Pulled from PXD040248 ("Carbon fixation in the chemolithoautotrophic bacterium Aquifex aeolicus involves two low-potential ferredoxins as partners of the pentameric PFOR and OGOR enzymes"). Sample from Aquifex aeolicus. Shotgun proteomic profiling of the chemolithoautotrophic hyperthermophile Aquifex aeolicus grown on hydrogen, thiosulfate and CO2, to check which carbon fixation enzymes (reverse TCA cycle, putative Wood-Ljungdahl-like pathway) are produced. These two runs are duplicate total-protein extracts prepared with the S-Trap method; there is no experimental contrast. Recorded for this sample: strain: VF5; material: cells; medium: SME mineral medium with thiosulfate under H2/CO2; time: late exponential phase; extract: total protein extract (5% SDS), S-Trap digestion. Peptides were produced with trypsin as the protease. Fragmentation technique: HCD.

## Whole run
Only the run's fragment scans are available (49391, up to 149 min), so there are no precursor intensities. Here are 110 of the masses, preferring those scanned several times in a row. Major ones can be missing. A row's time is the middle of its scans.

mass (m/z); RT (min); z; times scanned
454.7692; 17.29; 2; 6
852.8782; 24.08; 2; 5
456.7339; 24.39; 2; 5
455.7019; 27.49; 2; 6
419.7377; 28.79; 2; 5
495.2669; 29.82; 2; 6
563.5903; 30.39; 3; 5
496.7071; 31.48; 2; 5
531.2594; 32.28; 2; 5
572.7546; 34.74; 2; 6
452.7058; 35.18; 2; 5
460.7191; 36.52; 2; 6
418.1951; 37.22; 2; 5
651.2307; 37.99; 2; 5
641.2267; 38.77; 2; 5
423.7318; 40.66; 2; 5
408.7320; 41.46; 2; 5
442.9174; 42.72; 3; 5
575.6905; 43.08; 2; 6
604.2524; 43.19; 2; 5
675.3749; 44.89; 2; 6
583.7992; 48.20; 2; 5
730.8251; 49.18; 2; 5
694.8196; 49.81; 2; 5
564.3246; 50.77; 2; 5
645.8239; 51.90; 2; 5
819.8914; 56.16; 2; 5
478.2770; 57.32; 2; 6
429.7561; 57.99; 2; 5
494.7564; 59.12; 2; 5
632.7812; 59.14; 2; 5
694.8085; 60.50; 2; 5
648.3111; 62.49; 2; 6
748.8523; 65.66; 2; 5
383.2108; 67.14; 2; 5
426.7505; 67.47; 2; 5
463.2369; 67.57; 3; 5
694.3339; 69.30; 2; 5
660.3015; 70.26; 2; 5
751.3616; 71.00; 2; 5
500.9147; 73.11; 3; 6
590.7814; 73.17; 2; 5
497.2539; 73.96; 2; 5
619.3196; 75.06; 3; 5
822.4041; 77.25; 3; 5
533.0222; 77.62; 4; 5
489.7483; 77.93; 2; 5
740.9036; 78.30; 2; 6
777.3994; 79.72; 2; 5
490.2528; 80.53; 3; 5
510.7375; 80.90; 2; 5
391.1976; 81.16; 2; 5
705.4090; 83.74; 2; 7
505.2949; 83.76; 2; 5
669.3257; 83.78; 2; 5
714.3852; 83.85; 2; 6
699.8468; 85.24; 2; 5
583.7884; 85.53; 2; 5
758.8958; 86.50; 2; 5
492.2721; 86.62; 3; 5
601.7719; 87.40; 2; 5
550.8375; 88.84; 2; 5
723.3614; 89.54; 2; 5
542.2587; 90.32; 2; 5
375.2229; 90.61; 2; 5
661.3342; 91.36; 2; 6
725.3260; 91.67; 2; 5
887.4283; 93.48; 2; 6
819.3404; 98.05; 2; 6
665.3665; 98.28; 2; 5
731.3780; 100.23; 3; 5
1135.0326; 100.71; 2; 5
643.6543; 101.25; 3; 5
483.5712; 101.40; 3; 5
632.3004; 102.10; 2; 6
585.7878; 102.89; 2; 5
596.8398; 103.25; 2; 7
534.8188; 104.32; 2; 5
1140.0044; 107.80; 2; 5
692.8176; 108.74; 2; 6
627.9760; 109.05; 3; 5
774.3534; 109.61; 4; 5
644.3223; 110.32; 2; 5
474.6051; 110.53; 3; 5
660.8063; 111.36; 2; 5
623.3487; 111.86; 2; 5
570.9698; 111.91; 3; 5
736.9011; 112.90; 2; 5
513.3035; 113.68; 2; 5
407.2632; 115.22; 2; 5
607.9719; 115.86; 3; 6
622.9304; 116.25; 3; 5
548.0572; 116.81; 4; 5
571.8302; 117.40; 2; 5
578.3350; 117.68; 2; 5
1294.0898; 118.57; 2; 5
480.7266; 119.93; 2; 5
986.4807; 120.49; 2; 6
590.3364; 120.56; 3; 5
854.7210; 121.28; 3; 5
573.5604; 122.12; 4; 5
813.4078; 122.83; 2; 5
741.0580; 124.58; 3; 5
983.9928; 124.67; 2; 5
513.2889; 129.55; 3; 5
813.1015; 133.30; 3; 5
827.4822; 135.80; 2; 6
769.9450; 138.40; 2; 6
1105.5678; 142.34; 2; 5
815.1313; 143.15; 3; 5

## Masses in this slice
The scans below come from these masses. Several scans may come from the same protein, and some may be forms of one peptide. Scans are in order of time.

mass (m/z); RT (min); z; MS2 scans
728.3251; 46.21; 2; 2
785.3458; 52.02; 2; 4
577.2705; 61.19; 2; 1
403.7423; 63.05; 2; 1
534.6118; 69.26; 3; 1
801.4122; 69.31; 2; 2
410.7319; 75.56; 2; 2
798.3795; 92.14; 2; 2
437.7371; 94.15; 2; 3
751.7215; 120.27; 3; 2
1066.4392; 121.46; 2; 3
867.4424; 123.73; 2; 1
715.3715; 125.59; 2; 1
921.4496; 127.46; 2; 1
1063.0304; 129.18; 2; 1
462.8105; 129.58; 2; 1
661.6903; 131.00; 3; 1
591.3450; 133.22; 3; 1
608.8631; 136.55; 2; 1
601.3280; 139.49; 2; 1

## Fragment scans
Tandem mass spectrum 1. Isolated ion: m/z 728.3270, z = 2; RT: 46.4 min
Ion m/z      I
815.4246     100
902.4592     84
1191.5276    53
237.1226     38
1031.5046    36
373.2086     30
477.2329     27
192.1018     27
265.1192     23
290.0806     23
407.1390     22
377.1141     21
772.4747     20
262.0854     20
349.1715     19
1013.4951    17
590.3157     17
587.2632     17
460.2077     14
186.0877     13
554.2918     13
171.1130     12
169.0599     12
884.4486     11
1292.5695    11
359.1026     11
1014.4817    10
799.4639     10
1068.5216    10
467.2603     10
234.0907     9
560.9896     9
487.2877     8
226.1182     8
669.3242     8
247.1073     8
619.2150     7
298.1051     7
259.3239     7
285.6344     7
Candidate peptides: {"YTC[+57.0215]ESPQIQSDK": "high"}
Fragment annotation: 226.12 is int(PQ) | 234.09 is int(TC[+57.0215]-CO) | 237.12 is a2 | 247.11 is b2-H2O | 262.09 is int(TC[+57.0215]) | 265.12 is b2 | 290.08 is int(C[+57.0215]E) | 349.17 is y3 | 359.10 is int(C[+57.0215]ES-H2O) | 377.11 is int(C[+57.0215]ES) | 407.14 is b3-H2O | 460.21 is y4-NH3 | 467.26 is int(PQIQ) | 477.23 is y4 | 554.29 is int(PQIQS) | 587.26 is y10-H2O^2+ | 590.32 is y5 | 669.32 is int(PQIQSD) | 815.42 is y7 | 884.45 is y8-H2O | 902.46 is y8 | 1013.50 is y9-H2O | 1014.48 is y9-NH3 | 1031.50 is y9 | 1191.53 is y10 | 1292.57 is y11

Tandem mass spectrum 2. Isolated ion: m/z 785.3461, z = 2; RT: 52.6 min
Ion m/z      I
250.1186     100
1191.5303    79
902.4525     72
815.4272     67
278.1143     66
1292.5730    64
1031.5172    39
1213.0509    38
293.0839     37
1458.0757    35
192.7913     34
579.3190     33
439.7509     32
Compared with scan 1, this peptide measures about 114.04 Da heavier. Shared peaks include scan 1's y7, y8, y9, y10 and y11.
Candidate peptides: {"NYTC[+57.0215]ESPQIQSDK": "fairly high"}
Fragment annotation: 250.12 is a2 | 278.11 is b2 | 815.43 is y7 | 902.45 is y8 | 1031.52 is y9 | 1191.53 is y10 | 1292.57 is y11

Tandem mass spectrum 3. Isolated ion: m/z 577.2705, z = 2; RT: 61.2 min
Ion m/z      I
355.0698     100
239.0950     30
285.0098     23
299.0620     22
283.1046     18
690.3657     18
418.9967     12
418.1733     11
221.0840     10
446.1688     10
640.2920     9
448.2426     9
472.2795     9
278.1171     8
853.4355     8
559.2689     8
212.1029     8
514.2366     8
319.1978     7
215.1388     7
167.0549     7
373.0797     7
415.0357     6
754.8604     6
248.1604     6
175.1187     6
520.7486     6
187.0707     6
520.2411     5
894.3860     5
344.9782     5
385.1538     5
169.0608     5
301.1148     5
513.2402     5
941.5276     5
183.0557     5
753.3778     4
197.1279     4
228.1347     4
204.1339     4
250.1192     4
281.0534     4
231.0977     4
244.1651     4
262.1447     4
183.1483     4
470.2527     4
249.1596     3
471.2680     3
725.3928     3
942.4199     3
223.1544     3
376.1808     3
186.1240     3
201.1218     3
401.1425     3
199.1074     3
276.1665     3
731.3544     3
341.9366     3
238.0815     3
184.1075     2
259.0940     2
Candidate peptides: {"EGNYLEEATK": "high"}
Fragment annotation: 169.06 is b2-H2O | 187.07 is b2 | 248.16 is y2 | 283.10 is b3-H2O | 301.11 is b3 | 319.20 is y3 | 446.17 is b4-H2O | 448.24 is y4 | 559.27 is y5-H2O | 690.37 is y6 | 853.44 is y7

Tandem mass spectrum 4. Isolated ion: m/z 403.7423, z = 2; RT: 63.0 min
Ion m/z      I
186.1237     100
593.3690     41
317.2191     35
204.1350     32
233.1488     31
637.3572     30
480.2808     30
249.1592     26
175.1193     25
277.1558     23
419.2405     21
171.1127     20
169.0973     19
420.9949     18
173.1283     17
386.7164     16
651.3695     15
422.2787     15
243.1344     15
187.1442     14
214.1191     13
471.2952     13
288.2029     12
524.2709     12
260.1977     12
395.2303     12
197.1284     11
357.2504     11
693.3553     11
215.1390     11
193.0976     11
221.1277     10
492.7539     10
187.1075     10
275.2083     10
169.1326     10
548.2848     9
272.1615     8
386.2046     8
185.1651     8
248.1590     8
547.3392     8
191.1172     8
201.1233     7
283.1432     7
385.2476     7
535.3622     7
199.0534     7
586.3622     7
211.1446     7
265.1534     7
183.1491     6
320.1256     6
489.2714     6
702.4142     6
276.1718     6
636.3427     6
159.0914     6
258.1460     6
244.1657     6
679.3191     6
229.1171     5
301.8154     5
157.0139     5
Candidate peptides: {"NVLYIGK": "fairly high"}
Fragment annotation: 186.12 is a2 | 187.11 is y2-NH3 | 204.14 is y2 | 214.12 is b2 | 317.22 is y3 | 395.23 is parent-NH3^2+ | 480.28 is y4 | 593.37 is y5

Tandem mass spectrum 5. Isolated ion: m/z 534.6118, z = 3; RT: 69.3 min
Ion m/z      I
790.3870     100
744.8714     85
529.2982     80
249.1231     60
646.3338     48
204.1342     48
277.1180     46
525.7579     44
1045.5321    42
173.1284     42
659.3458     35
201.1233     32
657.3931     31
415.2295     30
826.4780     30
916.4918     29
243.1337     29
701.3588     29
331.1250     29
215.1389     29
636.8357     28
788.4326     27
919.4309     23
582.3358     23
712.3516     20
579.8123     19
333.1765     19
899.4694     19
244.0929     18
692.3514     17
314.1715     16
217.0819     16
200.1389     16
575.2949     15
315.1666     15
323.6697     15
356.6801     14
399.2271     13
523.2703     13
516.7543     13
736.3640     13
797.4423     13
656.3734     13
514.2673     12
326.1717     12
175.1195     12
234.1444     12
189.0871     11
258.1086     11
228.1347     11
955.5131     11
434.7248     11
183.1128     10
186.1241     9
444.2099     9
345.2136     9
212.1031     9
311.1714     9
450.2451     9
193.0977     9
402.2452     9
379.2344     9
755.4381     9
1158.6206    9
Candidate peptides: {"LSENLEQMKPVEGK": "high"}
Fragment annotation: 173.13 is a2 | 183.11 is b2-H2O | 186.12 is y2-H2O | 189.09 is int(SE-CO) | 200.14 is int(NL-CO) | 201.12 is b2 | 204.13 is y2 | 215.14 is int(LE-CO) | 217.08 is int(SE) | 228.13 is int(NL) | 243.13 is int(LE) | 244.09 is int(EN) | 258.11 is int(EQ) | 315.17 is y3-H2O | 326.17 is int(PVE) | 331.13 is int(SEN) | 333.18 is y3 | 444.21 is b4 | 514.27 is y9-H2O^2+ | 523.27 is y9^2+ | 529.30 is y5 | 579.81 is y10^2+ | 636.84 is y11^2+ | 657.39 is y6 | 692.35 is y12-H2O^2+ | 701.36 is y12^2+ | 736.36 is y13-NH3^2+ | 744.87 is y13^2+ | 788.43 is y7 | 899.47 is y8-NH3 | 916.49 is y8 | 1045.53 is y9 | 1158.62 is y10

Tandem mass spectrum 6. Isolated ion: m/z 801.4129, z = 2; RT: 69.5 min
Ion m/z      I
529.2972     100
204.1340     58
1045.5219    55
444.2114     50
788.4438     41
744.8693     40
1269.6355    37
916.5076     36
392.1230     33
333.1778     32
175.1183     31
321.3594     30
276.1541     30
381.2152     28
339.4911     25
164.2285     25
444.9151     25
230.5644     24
The same neutral mass as scan 5, at another charge and at about the same time. Shared peaks include scan 5's b4, y2, y3, y5, y7, y8, y9 and y13^2+.
Candidate peptides: {"LSENLEQMKPVEGK": "high"}
Fragment annotation: 204.13 is y2 | 333.18 is y3 | 444.21 is b4 | 529.30 is y5 | 744.87 is y13^2+ | 788.44 is y7 | 916.51 is y8 | 1045.52 is y9 | 1269.64 is b11

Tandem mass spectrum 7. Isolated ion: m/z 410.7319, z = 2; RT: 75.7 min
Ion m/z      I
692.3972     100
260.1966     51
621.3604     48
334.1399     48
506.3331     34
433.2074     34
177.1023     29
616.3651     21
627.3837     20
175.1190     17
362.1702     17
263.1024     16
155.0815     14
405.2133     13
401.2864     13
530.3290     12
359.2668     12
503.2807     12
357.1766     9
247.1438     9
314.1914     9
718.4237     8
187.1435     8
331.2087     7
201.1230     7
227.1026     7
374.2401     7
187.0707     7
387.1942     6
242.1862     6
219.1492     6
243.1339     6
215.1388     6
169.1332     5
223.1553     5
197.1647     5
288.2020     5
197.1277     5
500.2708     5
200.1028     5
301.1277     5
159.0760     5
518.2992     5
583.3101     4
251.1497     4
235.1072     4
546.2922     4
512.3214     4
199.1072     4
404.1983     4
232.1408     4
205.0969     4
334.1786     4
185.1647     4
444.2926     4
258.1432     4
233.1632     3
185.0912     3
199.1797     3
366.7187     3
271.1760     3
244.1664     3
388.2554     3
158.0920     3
Candidate peptides: {"GAADFVLK": "high"}
Fragment annotation: 200.10 is b3 | 242.19 is y2-H2O | 260.20 is y2 | 334.14 is int(ADF) | 359.27 is y3 | 362.17 is int(DFV) | 433.21 is int(ADFV) | 506.33 is y4 | 621.36 is y5 | 692.40 is y6
Likely interfering peptide: KEELTPEILR, charge 3, m/z 409.90; its peaks: 175.12 is y1 | 258.14 is b2 | 288.20 is y2 | 401.29 is y3 | 500.27 is b4 | 530.33 is y4 | 627.38 is y5

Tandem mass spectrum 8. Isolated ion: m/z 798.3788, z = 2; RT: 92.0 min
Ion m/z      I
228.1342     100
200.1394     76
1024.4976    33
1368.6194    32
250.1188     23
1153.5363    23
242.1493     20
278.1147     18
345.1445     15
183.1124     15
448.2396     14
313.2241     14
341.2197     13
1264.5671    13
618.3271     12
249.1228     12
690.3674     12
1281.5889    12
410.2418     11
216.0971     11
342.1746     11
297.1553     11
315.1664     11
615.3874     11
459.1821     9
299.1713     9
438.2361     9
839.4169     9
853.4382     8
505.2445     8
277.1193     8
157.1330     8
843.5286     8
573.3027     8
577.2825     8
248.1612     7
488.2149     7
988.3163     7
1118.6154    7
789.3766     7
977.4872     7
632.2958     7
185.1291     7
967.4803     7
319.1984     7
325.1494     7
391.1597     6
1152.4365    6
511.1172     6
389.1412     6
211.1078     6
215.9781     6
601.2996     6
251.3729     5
Compared with scan 3, this peptide measures about 442.22 Da heavier. The peaks in common include that scan's y2, y3, y4, y6 and y7.
Candidate peptides: {"NLSQEGNYLEEATK": "high"}
Fragment annotation: 200.14 is a2 | 211.11 is b2-NH3 | 216.10 is int(SQ) | 228.13 is b2 | 248.16 is y2 | 250.12 is int(NY-CO) | 278.11 is int(NY) | 297.16 is b3-H2O | 315.17 is b3 | 319.20 is y3 | 448.24 is y4 | 577.28 is y5 | 632.30 is y11-H2O^2+ | 690.37 is y6 | 789.38 is parent-H2O^2+ | 853.44 is y7 | 967.48 is y8 | 1024.50 is y9 | 1153.54 is y10 | 1264.57 is y11-NH3 | 1281.59 is y11 | 1368.62 is y12

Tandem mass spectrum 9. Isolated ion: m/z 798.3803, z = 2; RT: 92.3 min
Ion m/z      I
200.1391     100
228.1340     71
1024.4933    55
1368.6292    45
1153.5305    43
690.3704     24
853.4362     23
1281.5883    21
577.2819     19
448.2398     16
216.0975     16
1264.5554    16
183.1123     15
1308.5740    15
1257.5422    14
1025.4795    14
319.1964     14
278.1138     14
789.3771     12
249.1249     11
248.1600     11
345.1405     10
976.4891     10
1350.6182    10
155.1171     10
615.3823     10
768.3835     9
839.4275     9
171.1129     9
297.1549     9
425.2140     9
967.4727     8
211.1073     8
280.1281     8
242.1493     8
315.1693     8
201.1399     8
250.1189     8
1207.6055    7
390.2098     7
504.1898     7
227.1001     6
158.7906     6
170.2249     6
Same precursor as scan 8 and at about the same time. The peaks in common include that scan's y5, y6, y7, y8, y9, y10, y11 and y12.
Candidate peptides: {"NLSQEGNYLEEATK": "high"}
Fragment annotation: 200.14 is a2 | 201.14 is a2 M+1 | 211.11 is b2-NH3 | 216.10 is int(SQ) | 228.13 is b2 | 248.16 is y2 | 250.12 is int(NY-CO) | 278.11 is int(NY) | 297.15 is b3-H2O | 315.17 is b3 | 319.20 is y3 | 345.14 is int(SQE) | 425.21 is b4-H2O | 448.24 is y4 | 577.28 is y5 | 690.37 is y6 | 789.38 is parent-H2O^2+ | 853.44 is y7 | 967.47 is y8 | 1024.49 is y9 | 1153.53 is y10 | 1264.56 is y11-NH3 | 1281.59 is y11 | 1350.62 is y12-H2O | 1368.63 is y12

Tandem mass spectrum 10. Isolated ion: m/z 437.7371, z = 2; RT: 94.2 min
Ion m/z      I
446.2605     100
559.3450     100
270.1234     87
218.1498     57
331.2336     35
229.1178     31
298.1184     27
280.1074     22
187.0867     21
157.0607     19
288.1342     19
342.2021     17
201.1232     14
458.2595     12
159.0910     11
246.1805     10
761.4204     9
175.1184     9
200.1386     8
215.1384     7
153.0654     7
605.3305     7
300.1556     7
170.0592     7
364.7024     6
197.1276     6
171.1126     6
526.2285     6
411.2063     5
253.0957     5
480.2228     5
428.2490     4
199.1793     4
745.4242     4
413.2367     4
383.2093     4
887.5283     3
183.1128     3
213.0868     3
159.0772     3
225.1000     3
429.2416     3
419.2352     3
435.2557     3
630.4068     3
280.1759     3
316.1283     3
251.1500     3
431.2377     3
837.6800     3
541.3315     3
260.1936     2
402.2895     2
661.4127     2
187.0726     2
Candidate peptides: {"EWIDLAK": "high"}
Fragment annotation: 159.09 is Imm-W | 200.14 is y2-H2O | 201.12 is y2-NH3 | 218.15 is y2 | 229.12 is int(ID) | 280.18 is y5^2+ | 288.13 is a2 | 298.12 is b2-H2O | 300.16 is int(DLA) | 316.13 is b2 | 331.23 is y3 | 342.20 is int(IDL) | 364.70 is y6-NH3^2+ | 411.21 is b3-H2O | 413.24 is int(IDLA) | 428.25 is y4-H2O | 446.26 is y4 | 526.23 is b4-H2O | 541.33 is y5-H2O | 559.35 is y5 | 745.42 is y6

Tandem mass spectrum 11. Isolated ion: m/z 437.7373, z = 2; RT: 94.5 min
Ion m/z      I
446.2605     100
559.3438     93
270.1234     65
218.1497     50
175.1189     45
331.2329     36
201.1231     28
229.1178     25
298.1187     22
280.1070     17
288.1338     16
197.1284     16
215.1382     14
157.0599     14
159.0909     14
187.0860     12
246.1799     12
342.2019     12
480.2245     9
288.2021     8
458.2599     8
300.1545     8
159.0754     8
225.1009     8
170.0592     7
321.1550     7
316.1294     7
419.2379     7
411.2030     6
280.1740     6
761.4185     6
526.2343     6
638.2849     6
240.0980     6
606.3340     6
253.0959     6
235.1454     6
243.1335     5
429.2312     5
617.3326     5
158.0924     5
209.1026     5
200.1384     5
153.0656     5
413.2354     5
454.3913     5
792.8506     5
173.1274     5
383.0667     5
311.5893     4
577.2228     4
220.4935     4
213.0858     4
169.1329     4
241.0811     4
The same precursor as scan 10 and at about the same time. The peaks in common include scan 10's b2, y2, y3, y4, y5 and y5^2+.
Candidate peptides: {"EWIDLAK": "fairly high"}
Fragment annotation: 159.09 is Imm-W | 200.14 is y2-H2O | 201.12 is y2-NH3 | 218.15 is y2 | 229.12 is int(ID) | 280.17 is y5^2+ | 288.13 is a2 | 298.12 is b2-H2O | 300.15 is int(DLA) | 316.13 is b2 | 331.23 is y3 | 342.20 is int(IDL) | 411.20 is b3-H2O | 413.24 is int(IDLA) | 446.26 is y4 | 526.23 is b4-H2O | 559.34 is y5

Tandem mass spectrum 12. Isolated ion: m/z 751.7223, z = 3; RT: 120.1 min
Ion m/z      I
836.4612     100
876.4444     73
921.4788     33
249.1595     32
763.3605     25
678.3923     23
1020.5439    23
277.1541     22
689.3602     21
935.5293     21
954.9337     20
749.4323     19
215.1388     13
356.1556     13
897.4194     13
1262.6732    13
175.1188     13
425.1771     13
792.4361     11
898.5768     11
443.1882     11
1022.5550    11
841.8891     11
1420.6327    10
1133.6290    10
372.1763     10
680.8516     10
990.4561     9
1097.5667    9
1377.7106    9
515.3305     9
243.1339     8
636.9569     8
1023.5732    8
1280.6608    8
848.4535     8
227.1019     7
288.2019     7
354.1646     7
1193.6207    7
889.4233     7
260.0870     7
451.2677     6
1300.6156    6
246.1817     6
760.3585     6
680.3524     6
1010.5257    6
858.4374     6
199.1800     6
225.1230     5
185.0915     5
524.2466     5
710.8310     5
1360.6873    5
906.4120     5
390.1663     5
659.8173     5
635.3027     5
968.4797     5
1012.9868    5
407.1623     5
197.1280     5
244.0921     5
Candidate peptides: {"KEVYDGAIPSGNSVSAYNLIR": "high"}
Fragment annotation: 175.12 is y1 | 185.09 is int(PS) | 244.09 is int(DGA) | 288.20 is y2 | 356.16 is int(PSGN) | 443.19 is int(PSGNS) | 515.33 is y4 | 635.30 is b5 | 659.82 is b13^2+ | 678.39 is y5 | 680.35 is y13-H2O^2+ | 680.85 is y13-NH3^2+ | 689.36 is y13^2+ | 749.43 is y6 | 763.36 is b7 | 836.46 is y7 | 848.45 is a8 | 858.44 is b8-H2O | 876.44 is b8 | 935.53 is y8 | 1022.56 is y9 | 1193.62 is y11 | 1280.66 is y12 | 1300.62 is b13-H2O | 1360.69 is y13-NH3 | 1377.71 is y13

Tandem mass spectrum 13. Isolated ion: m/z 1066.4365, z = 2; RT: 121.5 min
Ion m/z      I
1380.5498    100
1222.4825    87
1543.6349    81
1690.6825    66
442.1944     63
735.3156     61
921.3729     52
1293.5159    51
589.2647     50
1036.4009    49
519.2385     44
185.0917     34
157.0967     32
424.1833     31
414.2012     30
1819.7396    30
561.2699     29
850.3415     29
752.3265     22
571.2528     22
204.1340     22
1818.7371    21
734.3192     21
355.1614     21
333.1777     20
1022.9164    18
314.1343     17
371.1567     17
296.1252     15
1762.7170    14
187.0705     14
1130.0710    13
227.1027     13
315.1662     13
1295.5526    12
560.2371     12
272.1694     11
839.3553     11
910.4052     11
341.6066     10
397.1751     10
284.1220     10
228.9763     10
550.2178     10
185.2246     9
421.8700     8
Candidate peptides: {"SPEGAFYSAWDADSEGEEGK": "high"}
Fragment annotation: 157.10 is a2 | 185.09 is b2 | 187.07 is int(EG) | 204.13 is y2 | 227.10 is int(PE) | 284.12 is int(PEG) | 296.13 is b3-H2O | 314.13 is b3 | 315.17 is y3-H2O | 333.18 is y3 | 355.16 is int(PEGA) | 371.16 is b4 | 424.18 is b5-H2O | 442.19 is b5 | 519.24 is y5 | 561.27 is a6 | 571.25 is b6-H2O | 589.26 is b6 | 734.32 is b7-H2O | 735.32 is y7 | 752.33 is b7 | 839.36 is b8 | 850.34 is y8 | 910.41 is b9 | 921.37 is y9 | 1022.92 is y19^2+ | 1036.40 is y10 | 1222.48 is y11 | 1293.52 is y12 | 1380.55 is y13 | 1543.63 is y14 | 1690.68 is y15 | 1818.74 is y17 | 1819.74 is y17 M+1

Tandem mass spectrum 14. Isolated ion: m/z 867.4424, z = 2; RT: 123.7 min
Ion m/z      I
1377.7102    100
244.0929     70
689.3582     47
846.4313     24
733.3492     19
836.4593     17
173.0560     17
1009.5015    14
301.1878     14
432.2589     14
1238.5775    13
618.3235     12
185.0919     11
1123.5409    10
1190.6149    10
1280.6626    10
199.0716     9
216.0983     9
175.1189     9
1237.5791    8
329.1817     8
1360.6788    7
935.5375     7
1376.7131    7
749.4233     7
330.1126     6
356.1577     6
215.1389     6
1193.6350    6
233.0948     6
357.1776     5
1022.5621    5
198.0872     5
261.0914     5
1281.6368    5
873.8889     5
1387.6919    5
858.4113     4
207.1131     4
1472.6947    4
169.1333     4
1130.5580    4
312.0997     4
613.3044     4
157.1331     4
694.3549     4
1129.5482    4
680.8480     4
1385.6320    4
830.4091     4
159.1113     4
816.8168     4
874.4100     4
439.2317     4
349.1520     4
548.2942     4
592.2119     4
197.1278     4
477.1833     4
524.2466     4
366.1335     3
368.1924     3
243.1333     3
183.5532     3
Relative to scan 12, the neutral mass is about 519.27 Da lighter. The peaks in common include that scan's y6, y7, y8, y9, y11, y12, y13 and y13^2+. Shifted by that mass: scan 12's b7 to 244.09 (b3 here), b8 to 357.18 (b4 here).
Candidate peptides: {"DGAIPSGNSVSAYNLIR": "high"}
Fragment annotation: 173.06 is b2 | 175.12 is y1 | 185.09 is int(PS) | 216.10 is a3 | 244.09 is b3 | 329.18 is a4 | 349.15 is int(AYN) | 356.16 is int(PSGN) | 357.18 is b4 | 680.85 is y13-NH3^2+ | 689.36 is y13^2+ | 749.42 is y6 | 836.46 is y7 | 935.54 is y8 | 1022.56 is y9 | 1193.64 is y11 | 1280.66 is y12 | 1360.68 is y13-NH3 | 1377.71 is y13

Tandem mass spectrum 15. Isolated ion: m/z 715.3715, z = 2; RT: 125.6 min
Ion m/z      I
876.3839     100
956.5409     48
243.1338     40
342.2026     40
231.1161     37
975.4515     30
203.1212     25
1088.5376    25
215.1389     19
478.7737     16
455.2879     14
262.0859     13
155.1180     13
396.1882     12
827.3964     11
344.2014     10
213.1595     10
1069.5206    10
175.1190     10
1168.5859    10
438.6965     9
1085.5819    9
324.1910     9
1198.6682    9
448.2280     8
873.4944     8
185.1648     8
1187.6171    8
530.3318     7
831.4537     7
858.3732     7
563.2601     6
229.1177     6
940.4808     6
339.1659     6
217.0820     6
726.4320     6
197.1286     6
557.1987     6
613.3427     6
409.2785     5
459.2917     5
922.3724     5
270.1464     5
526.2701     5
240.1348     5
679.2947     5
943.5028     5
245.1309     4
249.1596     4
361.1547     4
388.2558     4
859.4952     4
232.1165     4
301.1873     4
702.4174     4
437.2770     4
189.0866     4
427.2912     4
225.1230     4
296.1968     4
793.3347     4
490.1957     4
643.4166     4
Candidate peptides: {"ELVIVPTDDSWR": "high"}
Fragment annotation: 175.12 is y1 | 185.16 is int(LV-CO) | 189.09 is int(TD-CO) | 197.13 is int(VP) | 213.16 is int(LV) | 215.14 is a2 | 217.08 is int(TD) | 225.12 is b2-H2O | 243.13 is b2 | 324.19 is b3-H2O | 342.20 is b3 | 409.28 is int(VIVP) | 427.29 is a4 | 437.28 is b4-H2O | 438.70 is y7^2+ | 448.23 is y3 | 455.29 is b4 | 563.26 is y4 | 858.37 is y7-H2O | 876.38 is y7 | 975.45 is y8 | 1088.54 is y9 | 1187.62 is y10
Likely interfering peptide: VMLEPSEIAALGAK, charge 2, m/z 714.89; its peaks: 231.12 is b2 | 344.20 is b3 | 388.26 is y4 | 459.29 is y5 | 530.33 is y6 | 643.42 is y7 | 956.54 is y10 | 1085.58 is y11 | 1198.67 is y12

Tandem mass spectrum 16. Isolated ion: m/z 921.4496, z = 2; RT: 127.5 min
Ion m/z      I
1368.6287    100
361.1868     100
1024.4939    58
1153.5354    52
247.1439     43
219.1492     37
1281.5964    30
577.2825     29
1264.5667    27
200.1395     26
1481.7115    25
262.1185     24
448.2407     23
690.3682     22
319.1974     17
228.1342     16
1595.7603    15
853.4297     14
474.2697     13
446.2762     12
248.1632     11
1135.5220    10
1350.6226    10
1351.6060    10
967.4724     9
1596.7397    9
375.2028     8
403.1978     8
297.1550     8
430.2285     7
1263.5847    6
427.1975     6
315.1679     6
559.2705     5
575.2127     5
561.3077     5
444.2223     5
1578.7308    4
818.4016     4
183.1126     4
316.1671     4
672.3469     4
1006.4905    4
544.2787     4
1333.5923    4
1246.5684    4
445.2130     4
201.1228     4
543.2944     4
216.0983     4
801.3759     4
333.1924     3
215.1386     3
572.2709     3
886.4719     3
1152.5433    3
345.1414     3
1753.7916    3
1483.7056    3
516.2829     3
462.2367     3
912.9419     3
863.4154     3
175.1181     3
Against scan 9, this peptide measures about 246.14 Da heavier. The peaks in common include that scan's y5, y6, y7, y8, y9, y10, y11 and y12. Moved by the same mass: that scan's b2 to 474.27 (b4 here), b3 to 561.31 (b5 here).
Candidate peptides: {"VFNLSQEGNYLEEATK": "high"}
Fragment annotation: 183.11 is int(LS-H2O) | 200.14 is int(NL-CO) | 201.12 is int(LS) | 216.10 is int(SQ) | 219.15 is a2 | 228.13 is int(NL) | 247.14 is b2 | 248.16 is y2 | 262.12 is int(FN) | 297.16 is int(NLS-H2O) | 315.17 is int(NLS) | 319.20 is y3 | 333.19 is a3 | 345.14 is int(SQE) | 361.19 is b3 | 375.20 is int(FNL) | 430.23 is y4-H2O | 446.28 is a4 | 448.24 is y4 | 462.24 is int(FNLS) | 474.27 is b4 | 543.29 is b5-H2O | 544.28 is b5-NH3 | 559.27 is y5-H2O | 561.31 is b5 | 577.28 is y5 | 690.37 is y6 | 801.38 is b7-NH3 | 818.40 is b7 | 853.43 is y7 | 912.94 is parent-NH3^2+ | 967.47 is y8 | 1006.49 is y9-H2O | 1024.49 is y9 | 1153.54 is y10 | 1263.58 is y11-H2O | 1264.57 is y11-NH3 | 1281.60 is y11 | 1350.62 is y12-H2O | 1351.61 is y12-NH3 | 1368.63 is y12 | 1481.71 is y13 | 1578.73 is y14-NH3 | 1595.76 is y14

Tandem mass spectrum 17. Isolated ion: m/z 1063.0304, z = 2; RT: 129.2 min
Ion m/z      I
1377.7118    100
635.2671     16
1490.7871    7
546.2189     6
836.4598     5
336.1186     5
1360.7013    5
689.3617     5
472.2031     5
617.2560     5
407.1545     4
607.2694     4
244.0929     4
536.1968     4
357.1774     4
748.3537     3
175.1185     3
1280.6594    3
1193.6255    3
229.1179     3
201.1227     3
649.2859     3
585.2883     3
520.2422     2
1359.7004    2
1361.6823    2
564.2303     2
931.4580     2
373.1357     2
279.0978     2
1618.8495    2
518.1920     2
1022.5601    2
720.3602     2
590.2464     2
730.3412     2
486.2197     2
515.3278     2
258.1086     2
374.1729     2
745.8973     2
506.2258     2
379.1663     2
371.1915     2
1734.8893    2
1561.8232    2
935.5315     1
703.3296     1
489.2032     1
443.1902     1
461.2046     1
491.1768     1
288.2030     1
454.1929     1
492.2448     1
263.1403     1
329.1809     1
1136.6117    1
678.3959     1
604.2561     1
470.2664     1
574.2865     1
Against scan 12, the neutral mass is about 128.10 Da lighter. Shared peaks include scan 12's y5, y7, y8, y9, y11, y12, y13 and y13^2+. Moved by the same mass: that scan's b7 to 635.27 (b6 here), b8 to 748.35 (b7 here).
Candidate peptides: {"EVYDGAIPSGNSVSAYNLIR": "high"}
Fragment annotation: 175.12 is y1 | 201.12 is a2 | 229.12 is b2 | 244.09 is int(DGA) | 263.14 is int(VY) | 279.10 is int(YD) | 288.20 is y2 | 336.12 is int(YDG) | 357.18 is int(DGAI) | 374.17 is b3-H2O | 407.15 is int(YDGA) | 443.19 is int(PSGNS) | 489.20 is b4-H2O | 515.33 is y4 | 546.22 is b5-H2O | 564.23 is b5 | 607.27 is a6 | 617.26 is b6-H2O | 635.27 is b6 | 678.40 is y5 | 689.36 is y13^2+ | 720.36 is a7 | 730.34 is b7-H2O | 745.90 is y14^2+ | 748.35 is b7 | 836.46 is y7 | 935.53 is y8 | 1022.56 is y9 | 1136.61 is y10 | 1193.63 is y11 | 1280.66 is y12 | 1359.70 is y13-H2O | 1360.70 is y13-NH3 | 1377.71 is y13 | 1490.79 is y14 | 1561.82 is y15 | 1618.85 is y16

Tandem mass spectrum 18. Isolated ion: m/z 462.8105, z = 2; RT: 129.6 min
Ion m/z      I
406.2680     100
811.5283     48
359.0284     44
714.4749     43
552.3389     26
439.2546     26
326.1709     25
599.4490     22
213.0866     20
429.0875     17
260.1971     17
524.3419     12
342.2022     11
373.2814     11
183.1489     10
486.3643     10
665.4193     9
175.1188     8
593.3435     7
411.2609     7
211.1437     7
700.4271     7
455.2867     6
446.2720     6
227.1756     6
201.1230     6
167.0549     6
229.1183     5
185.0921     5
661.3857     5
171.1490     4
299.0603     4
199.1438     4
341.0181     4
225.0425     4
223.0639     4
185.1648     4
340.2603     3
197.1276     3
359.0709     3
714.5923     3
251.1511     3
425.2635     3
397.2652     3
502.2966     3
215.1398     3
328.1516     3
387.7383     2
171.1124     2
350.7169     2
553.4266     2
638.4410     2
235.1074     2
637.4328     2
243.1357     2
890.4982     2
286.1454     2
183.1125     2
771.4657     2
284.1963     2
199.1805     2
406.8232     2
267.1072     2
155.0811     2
Candidate peptides: {"LPDLLILK": "high"}
Fragment annotation: 183.15 is a2 | 185.09 is int(PD-CO) | 199.18 is int(LL-CO) | 201.12 is int(DL-CO) | 211.14 is b2 | 213.09 is int(PD) | 227.18 is int(LL) | 229.12 is int(DL) | 260.20 is y2 | 326.17 is b3 | 340.26 is int(LLI) | 342.20 is int(DLL) | 373.28 is y3 | 397.27 is y7-H2O^2+ | 406.27 is y7^2+ | 411.26 is a4 | 439.25 is b4 | 455.29 is int(DLLI) | 486.36 is y4 | 524.34 is a5 | 552.34 is b5 | 599.45 is y5 | 637.43 is a6 | 665.42 is b6 | 714.47 is y6 | 811.53 is y7

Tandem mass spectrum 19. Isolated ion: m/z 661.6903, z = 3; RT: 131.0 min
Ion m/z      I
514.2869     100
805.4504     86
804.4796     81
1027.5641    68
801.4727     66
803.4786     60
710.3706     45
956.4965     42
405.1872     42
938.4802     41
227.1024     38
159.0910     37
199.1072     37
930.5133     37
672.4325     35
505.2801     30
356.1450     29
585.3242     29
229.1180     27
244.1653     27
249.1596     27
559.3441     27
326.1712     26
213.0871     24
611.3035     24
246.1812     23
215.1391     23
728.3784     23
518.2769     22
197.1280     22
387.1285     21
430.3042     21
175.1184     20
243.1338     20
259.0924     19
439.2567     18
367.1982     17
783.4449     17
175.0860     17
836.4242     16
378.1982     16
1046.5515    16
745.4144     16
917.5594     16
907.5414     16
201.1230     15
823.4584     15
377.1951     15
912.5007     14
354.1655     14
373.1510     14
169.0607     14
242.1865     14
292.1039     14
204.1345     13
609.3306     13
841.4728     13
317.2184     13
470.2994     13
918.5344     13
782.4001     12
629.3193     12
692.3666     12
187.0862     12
Candidate peptides: {"EELKEVLDPEELELAVK": "high"}
Fragment annotation: 199.11 is int(PE-CO) | 201.12 is int(EV-CO) | 213.09 is int(DP) | 215.14 is int(EL-CO) | 227.10 is int(PE) | 229.12 is int(EV) | 242.19 is int(LK) | 243.13 is int(EL) | 246.18 is y2 | 259.09 is b2 | 317.22 is y3 | 326.17 is int(LDP) | 354.17 is b3-H2O | 356.15 is int(PEE) | 430.30 is y4 | 470.30 is int(LKEV) | 505.28 is y9-H2O^2+ | 514.29 is y9^2+ | 518.28 is b9-H2O^2+ | 559.34 is y5 | 611.30 is b5-H2O | 629.32 is b5 | 672.43 is y6 | 710.37 is b6-H2O | 728.38 is b6 | 801.47 is y7 | 823.46 is b7-H2O | 841.47 is b7 | 912.50 is y8-H2O | 930.51 is y8 | 938.48 is b8-H2O | 956.50 is b8 | 1027.56 is y9

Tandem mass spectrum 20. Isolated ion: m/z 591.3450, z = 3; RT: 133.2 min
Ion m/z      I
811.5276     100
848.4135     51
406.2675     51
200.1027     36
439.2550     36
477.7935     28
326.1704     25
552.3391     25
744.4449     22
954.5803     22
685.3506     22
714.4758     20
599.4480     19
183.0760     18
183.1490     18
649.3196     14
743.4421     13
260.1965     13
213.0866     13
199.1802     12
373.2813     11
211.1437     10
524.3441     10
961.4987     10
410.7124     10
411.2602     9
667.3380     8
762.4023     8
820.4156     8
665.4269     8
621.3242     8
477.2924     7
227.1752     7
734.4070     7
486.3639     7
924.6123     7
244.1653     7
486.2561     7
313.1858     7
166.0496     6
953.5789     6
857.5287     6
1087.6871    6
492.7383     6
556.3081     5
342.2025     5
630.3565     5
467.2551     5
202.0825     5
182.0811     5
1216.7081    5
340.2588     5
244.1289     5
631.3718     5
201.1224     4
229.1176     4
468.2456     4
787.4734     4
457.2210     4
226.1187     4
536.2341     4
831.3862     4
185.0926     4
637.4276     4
Relative to scan 18, this peptide measures about 847.41 Da heavier. The peaks in common include that scan's y2, y3, y4, y5, y6, y7 and y7^2+.
Candidate peptides: {"AQLDKEYLPDLLILK": "high"}
Fragment annotation: 183.08 is b2-NH3 | 183.15 is int(LP-CO) | 185.09 is int(PD-CO) | 199.18 is int(LL-CO) | 200.10 is b2 | 201.12 is int(LD-CO) | 211.14 is int(LP) | 213.09 is int(PD) | 227.18 is int(LL) | 229.12 is int(LD) | 244.13 is int(DK) | 260.20 is y2 | 313.19 is b3 | 326.17 is int(LPD) | 340.26 is int(LLI) | 342.20 is int(DLL) | 373.28 is y3 | 406.27 is y7^2+ | 439.26 is int(LPDL) | 486.26 is int(LDKE) | 486.36 is y4 | 536.23 is int(DKEY) | 552.34 is int(PDLLI) | 556.31 is b5 | 599.45 is y5 | 665.43 is int(PDLLIL) | 667.34 is b6-H2O | 685.35 is b6 | 714.48 is y6 | 811.53 is y7 | 820.42 is a7 | 831.39 is b7-NH3 | 848.41 is b7 | 924.61 is y8 | 961.50 is b8 | 1216.71 is y10

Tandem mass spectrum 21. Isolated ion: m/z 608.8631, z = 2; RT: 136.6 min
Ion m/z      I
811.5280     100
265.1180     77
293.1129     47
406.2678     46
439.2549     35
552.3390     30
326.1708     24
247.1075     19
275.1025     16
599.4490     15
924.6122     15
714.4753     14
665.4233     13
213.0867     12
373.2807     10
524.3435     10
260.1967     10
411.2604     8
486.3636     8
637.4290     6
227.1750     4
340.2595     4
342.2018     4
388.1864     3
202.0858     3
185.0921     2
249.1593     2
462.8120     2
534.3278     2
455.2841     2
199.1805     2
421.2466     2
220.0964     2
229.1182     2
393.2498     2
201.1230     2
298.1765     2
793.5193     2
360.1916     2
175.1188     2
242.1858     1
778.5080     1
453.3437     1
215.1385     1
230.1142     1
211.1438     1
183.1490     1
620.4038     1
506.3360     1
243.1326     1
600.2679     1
Compared with scan 18, the neutral mass is about 292.11 Da heavier. Recurring here: that scan's y2, y3, y4, y5, y6, y7 and y7^2+.
Candidate peptides: {"EYLPDLLILK": "high"}
Fragment annotation: 183.15 is int(LP-CO) | 185.09 is int(PD-CO) | 199.18 is int(LL-CO) | 201.12 is int(DL-CO) | 211.14 is int(LP) | 213.09 is int(PD) | 227.18 is int(LL) | 229.12 is int(DL) | 242.19 is y2-H2O | 260.20 is y2 | 265.12 is a2 | 275.10 is b2-H2O | 293.11 is b2 | 326.17 is int(LPD) | 340.26 is int(LLI) | 342.20 is int(DLL) | 373.28 is y3 | 388.19 is b3-H2O | 406.27 is y7^2+ | 439.25 is int(LPDL) | 453.34 is int(LLIL) | 455.28 is int(DLLI) | 462.81 is y8^2+ | 486.36 is y4 | 552.34 is int(PDLLI) | 599.45 is y5 | 600.27 is b5-H2O | 665.42 is int(PDLLIL) | 714.48 is y6 | 793.52 is y7-H2O | 811.53 is y7 | 924.61 is y8

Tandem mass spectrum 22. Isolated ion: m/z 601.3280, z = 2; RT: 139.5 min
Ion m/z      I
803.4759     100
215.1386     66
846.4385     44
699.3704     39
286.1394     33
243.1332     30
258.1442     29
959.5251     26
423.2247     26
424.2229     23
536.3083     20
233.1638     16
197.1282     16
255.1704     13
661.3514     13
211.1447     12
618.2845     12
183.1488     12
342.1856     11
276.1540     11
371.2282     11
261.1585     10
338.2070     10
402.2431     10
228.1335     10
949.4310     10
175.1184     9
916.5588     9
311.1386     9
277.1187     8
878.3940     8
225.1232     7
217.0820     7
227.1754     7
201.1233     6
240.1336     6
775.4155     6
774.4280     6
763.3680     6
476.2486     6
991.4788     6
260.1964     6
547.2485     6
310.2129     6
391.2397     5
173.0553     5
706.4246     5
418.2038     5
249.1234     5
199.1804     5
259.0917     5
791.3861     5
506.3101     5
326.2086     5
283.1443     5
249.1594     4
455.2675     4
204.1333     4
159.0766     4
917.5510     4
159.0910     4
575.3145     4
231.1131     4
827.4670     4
Candidate peptides: {"ELLFYLFEK": "high"}
Fragment annotation: 215.14 is a2 | 225.12 is b2-H2O | 243.13 is b2 | 258.14 is y2-H2O | 276.15 is y2 | 338.21 is b3-H2O | 423.22 is y3 | 424.22 is int(LFY) | 536.31 is y4 | 699.37 is y5 | 846.44 is y6 | 959.53 is y7

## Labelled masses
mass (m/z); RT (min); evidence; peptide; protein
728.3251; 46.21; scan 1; YTC[+57.0215]ESPQIQSDK; Spermatogenesis-associated protein 20-like TRX domain-containing protein (O67902)
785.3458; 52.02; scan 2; NYTC[+57.0215]ESPQIQSDK; Spermatogenesis-associated protein 20-like TRX domain-containing protein (O67902)
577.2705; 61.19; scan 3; EGNYLEEATK; Spermatogenesis-associated protein 20-like TRX domain-containing protein (O67902)
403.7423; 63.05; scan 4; NVLYIGK; Spermatogenesis-associated protein 20-like TRX domain-containing protein (O67902)
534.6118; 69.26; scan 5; LSENLEQMKPVEGK; Spermatogenesis-associated protein 20-like TRX domain-containing protein (O67902)
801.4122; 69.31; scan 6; LSENLEQMKPVEGK; Spermatogenesis-associated protein 20-like TRX domain-containing protein (O67902)
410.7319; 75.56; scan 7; GAADFVLK; Spermatogenesis-associated protein 20-like TRX domain-containing protein (O67902)
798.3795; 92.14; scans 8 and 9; NLSQEGNYLEEATK; Spermatogenesis-associated protein 20-like TRX domain-containing protein (O67902)
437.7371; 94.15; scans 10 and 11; EWIDLAK; Spermatogenesis-associated protein 20-like TRX domain-containing protein (O67902)
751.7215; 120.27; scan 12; KEVYDGAIPSGNSVSAYNLIR; Spermatogenesis-associated protein 20-like TRX domain-containing protein (O67902)
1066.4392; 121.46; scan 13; SPEGAFYSAWDADSEGEEGK; Spermatogenesis-associated protein 20-like TRX domain-containing protein (O67902)
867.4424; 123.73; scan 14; DGAIPSGNSVSAYNLIR; Spermatogenesis-associated protein 20-like TRX domain-containing protein (O67902)
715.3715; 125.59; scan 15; ELVIVPTDDSWR; Spermatogenesis-associated protein 20-like TRX domain-containing protein (O67902)
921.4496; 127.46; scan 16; VFNLSQEGNYLEEATK; Spermatogenesis-associated protein 20-like TRX domain-containing protein (O67902)
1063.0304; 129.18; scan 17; EVYDGAIPSGNSVSAYNLIR; Spermatogenesis-associated protein 20-like TRX domain-containing protein (O67902)
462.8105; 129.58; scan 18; LPDLLILK; Spermatogenesis-associated protein 20-like TRX domain-containing protein (O67902)
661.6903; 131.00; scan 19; EELKEVLDPEELELAVK; Spermatogenesis-associated protein 20-like TRX domain-containing protein (O67902)
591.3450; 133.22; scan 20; AQLDKEYLPDLLILK; Spermatogenesis-associated protein 20-like TRX domain-containing protein (O67902)
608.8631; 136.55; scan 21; EYLPDLLILK; Spermatogenesis-associated protein 20-like TRX domain-containing protein (O67902)
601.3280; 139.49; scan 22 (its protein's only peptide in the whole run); ELLFYLFEK; mqnA (rests on one peptide)

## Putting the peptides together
- Scans 1, 2, 3, 4, 5, 6, 7, 8, 9, 10, 11, 12, 13, 14, 15, 16, 17, 18, 19, 20 and 21: 18 peptides of Spermatogenesis-associated protein 20-like TRX domain-containing protein (aq_2146, O67902). These scans cover residues 309-328, 335-367, 373-379, 445-459, 543-563, 611-622, 626-640, 648-661 and 669-681 of its 692 residues.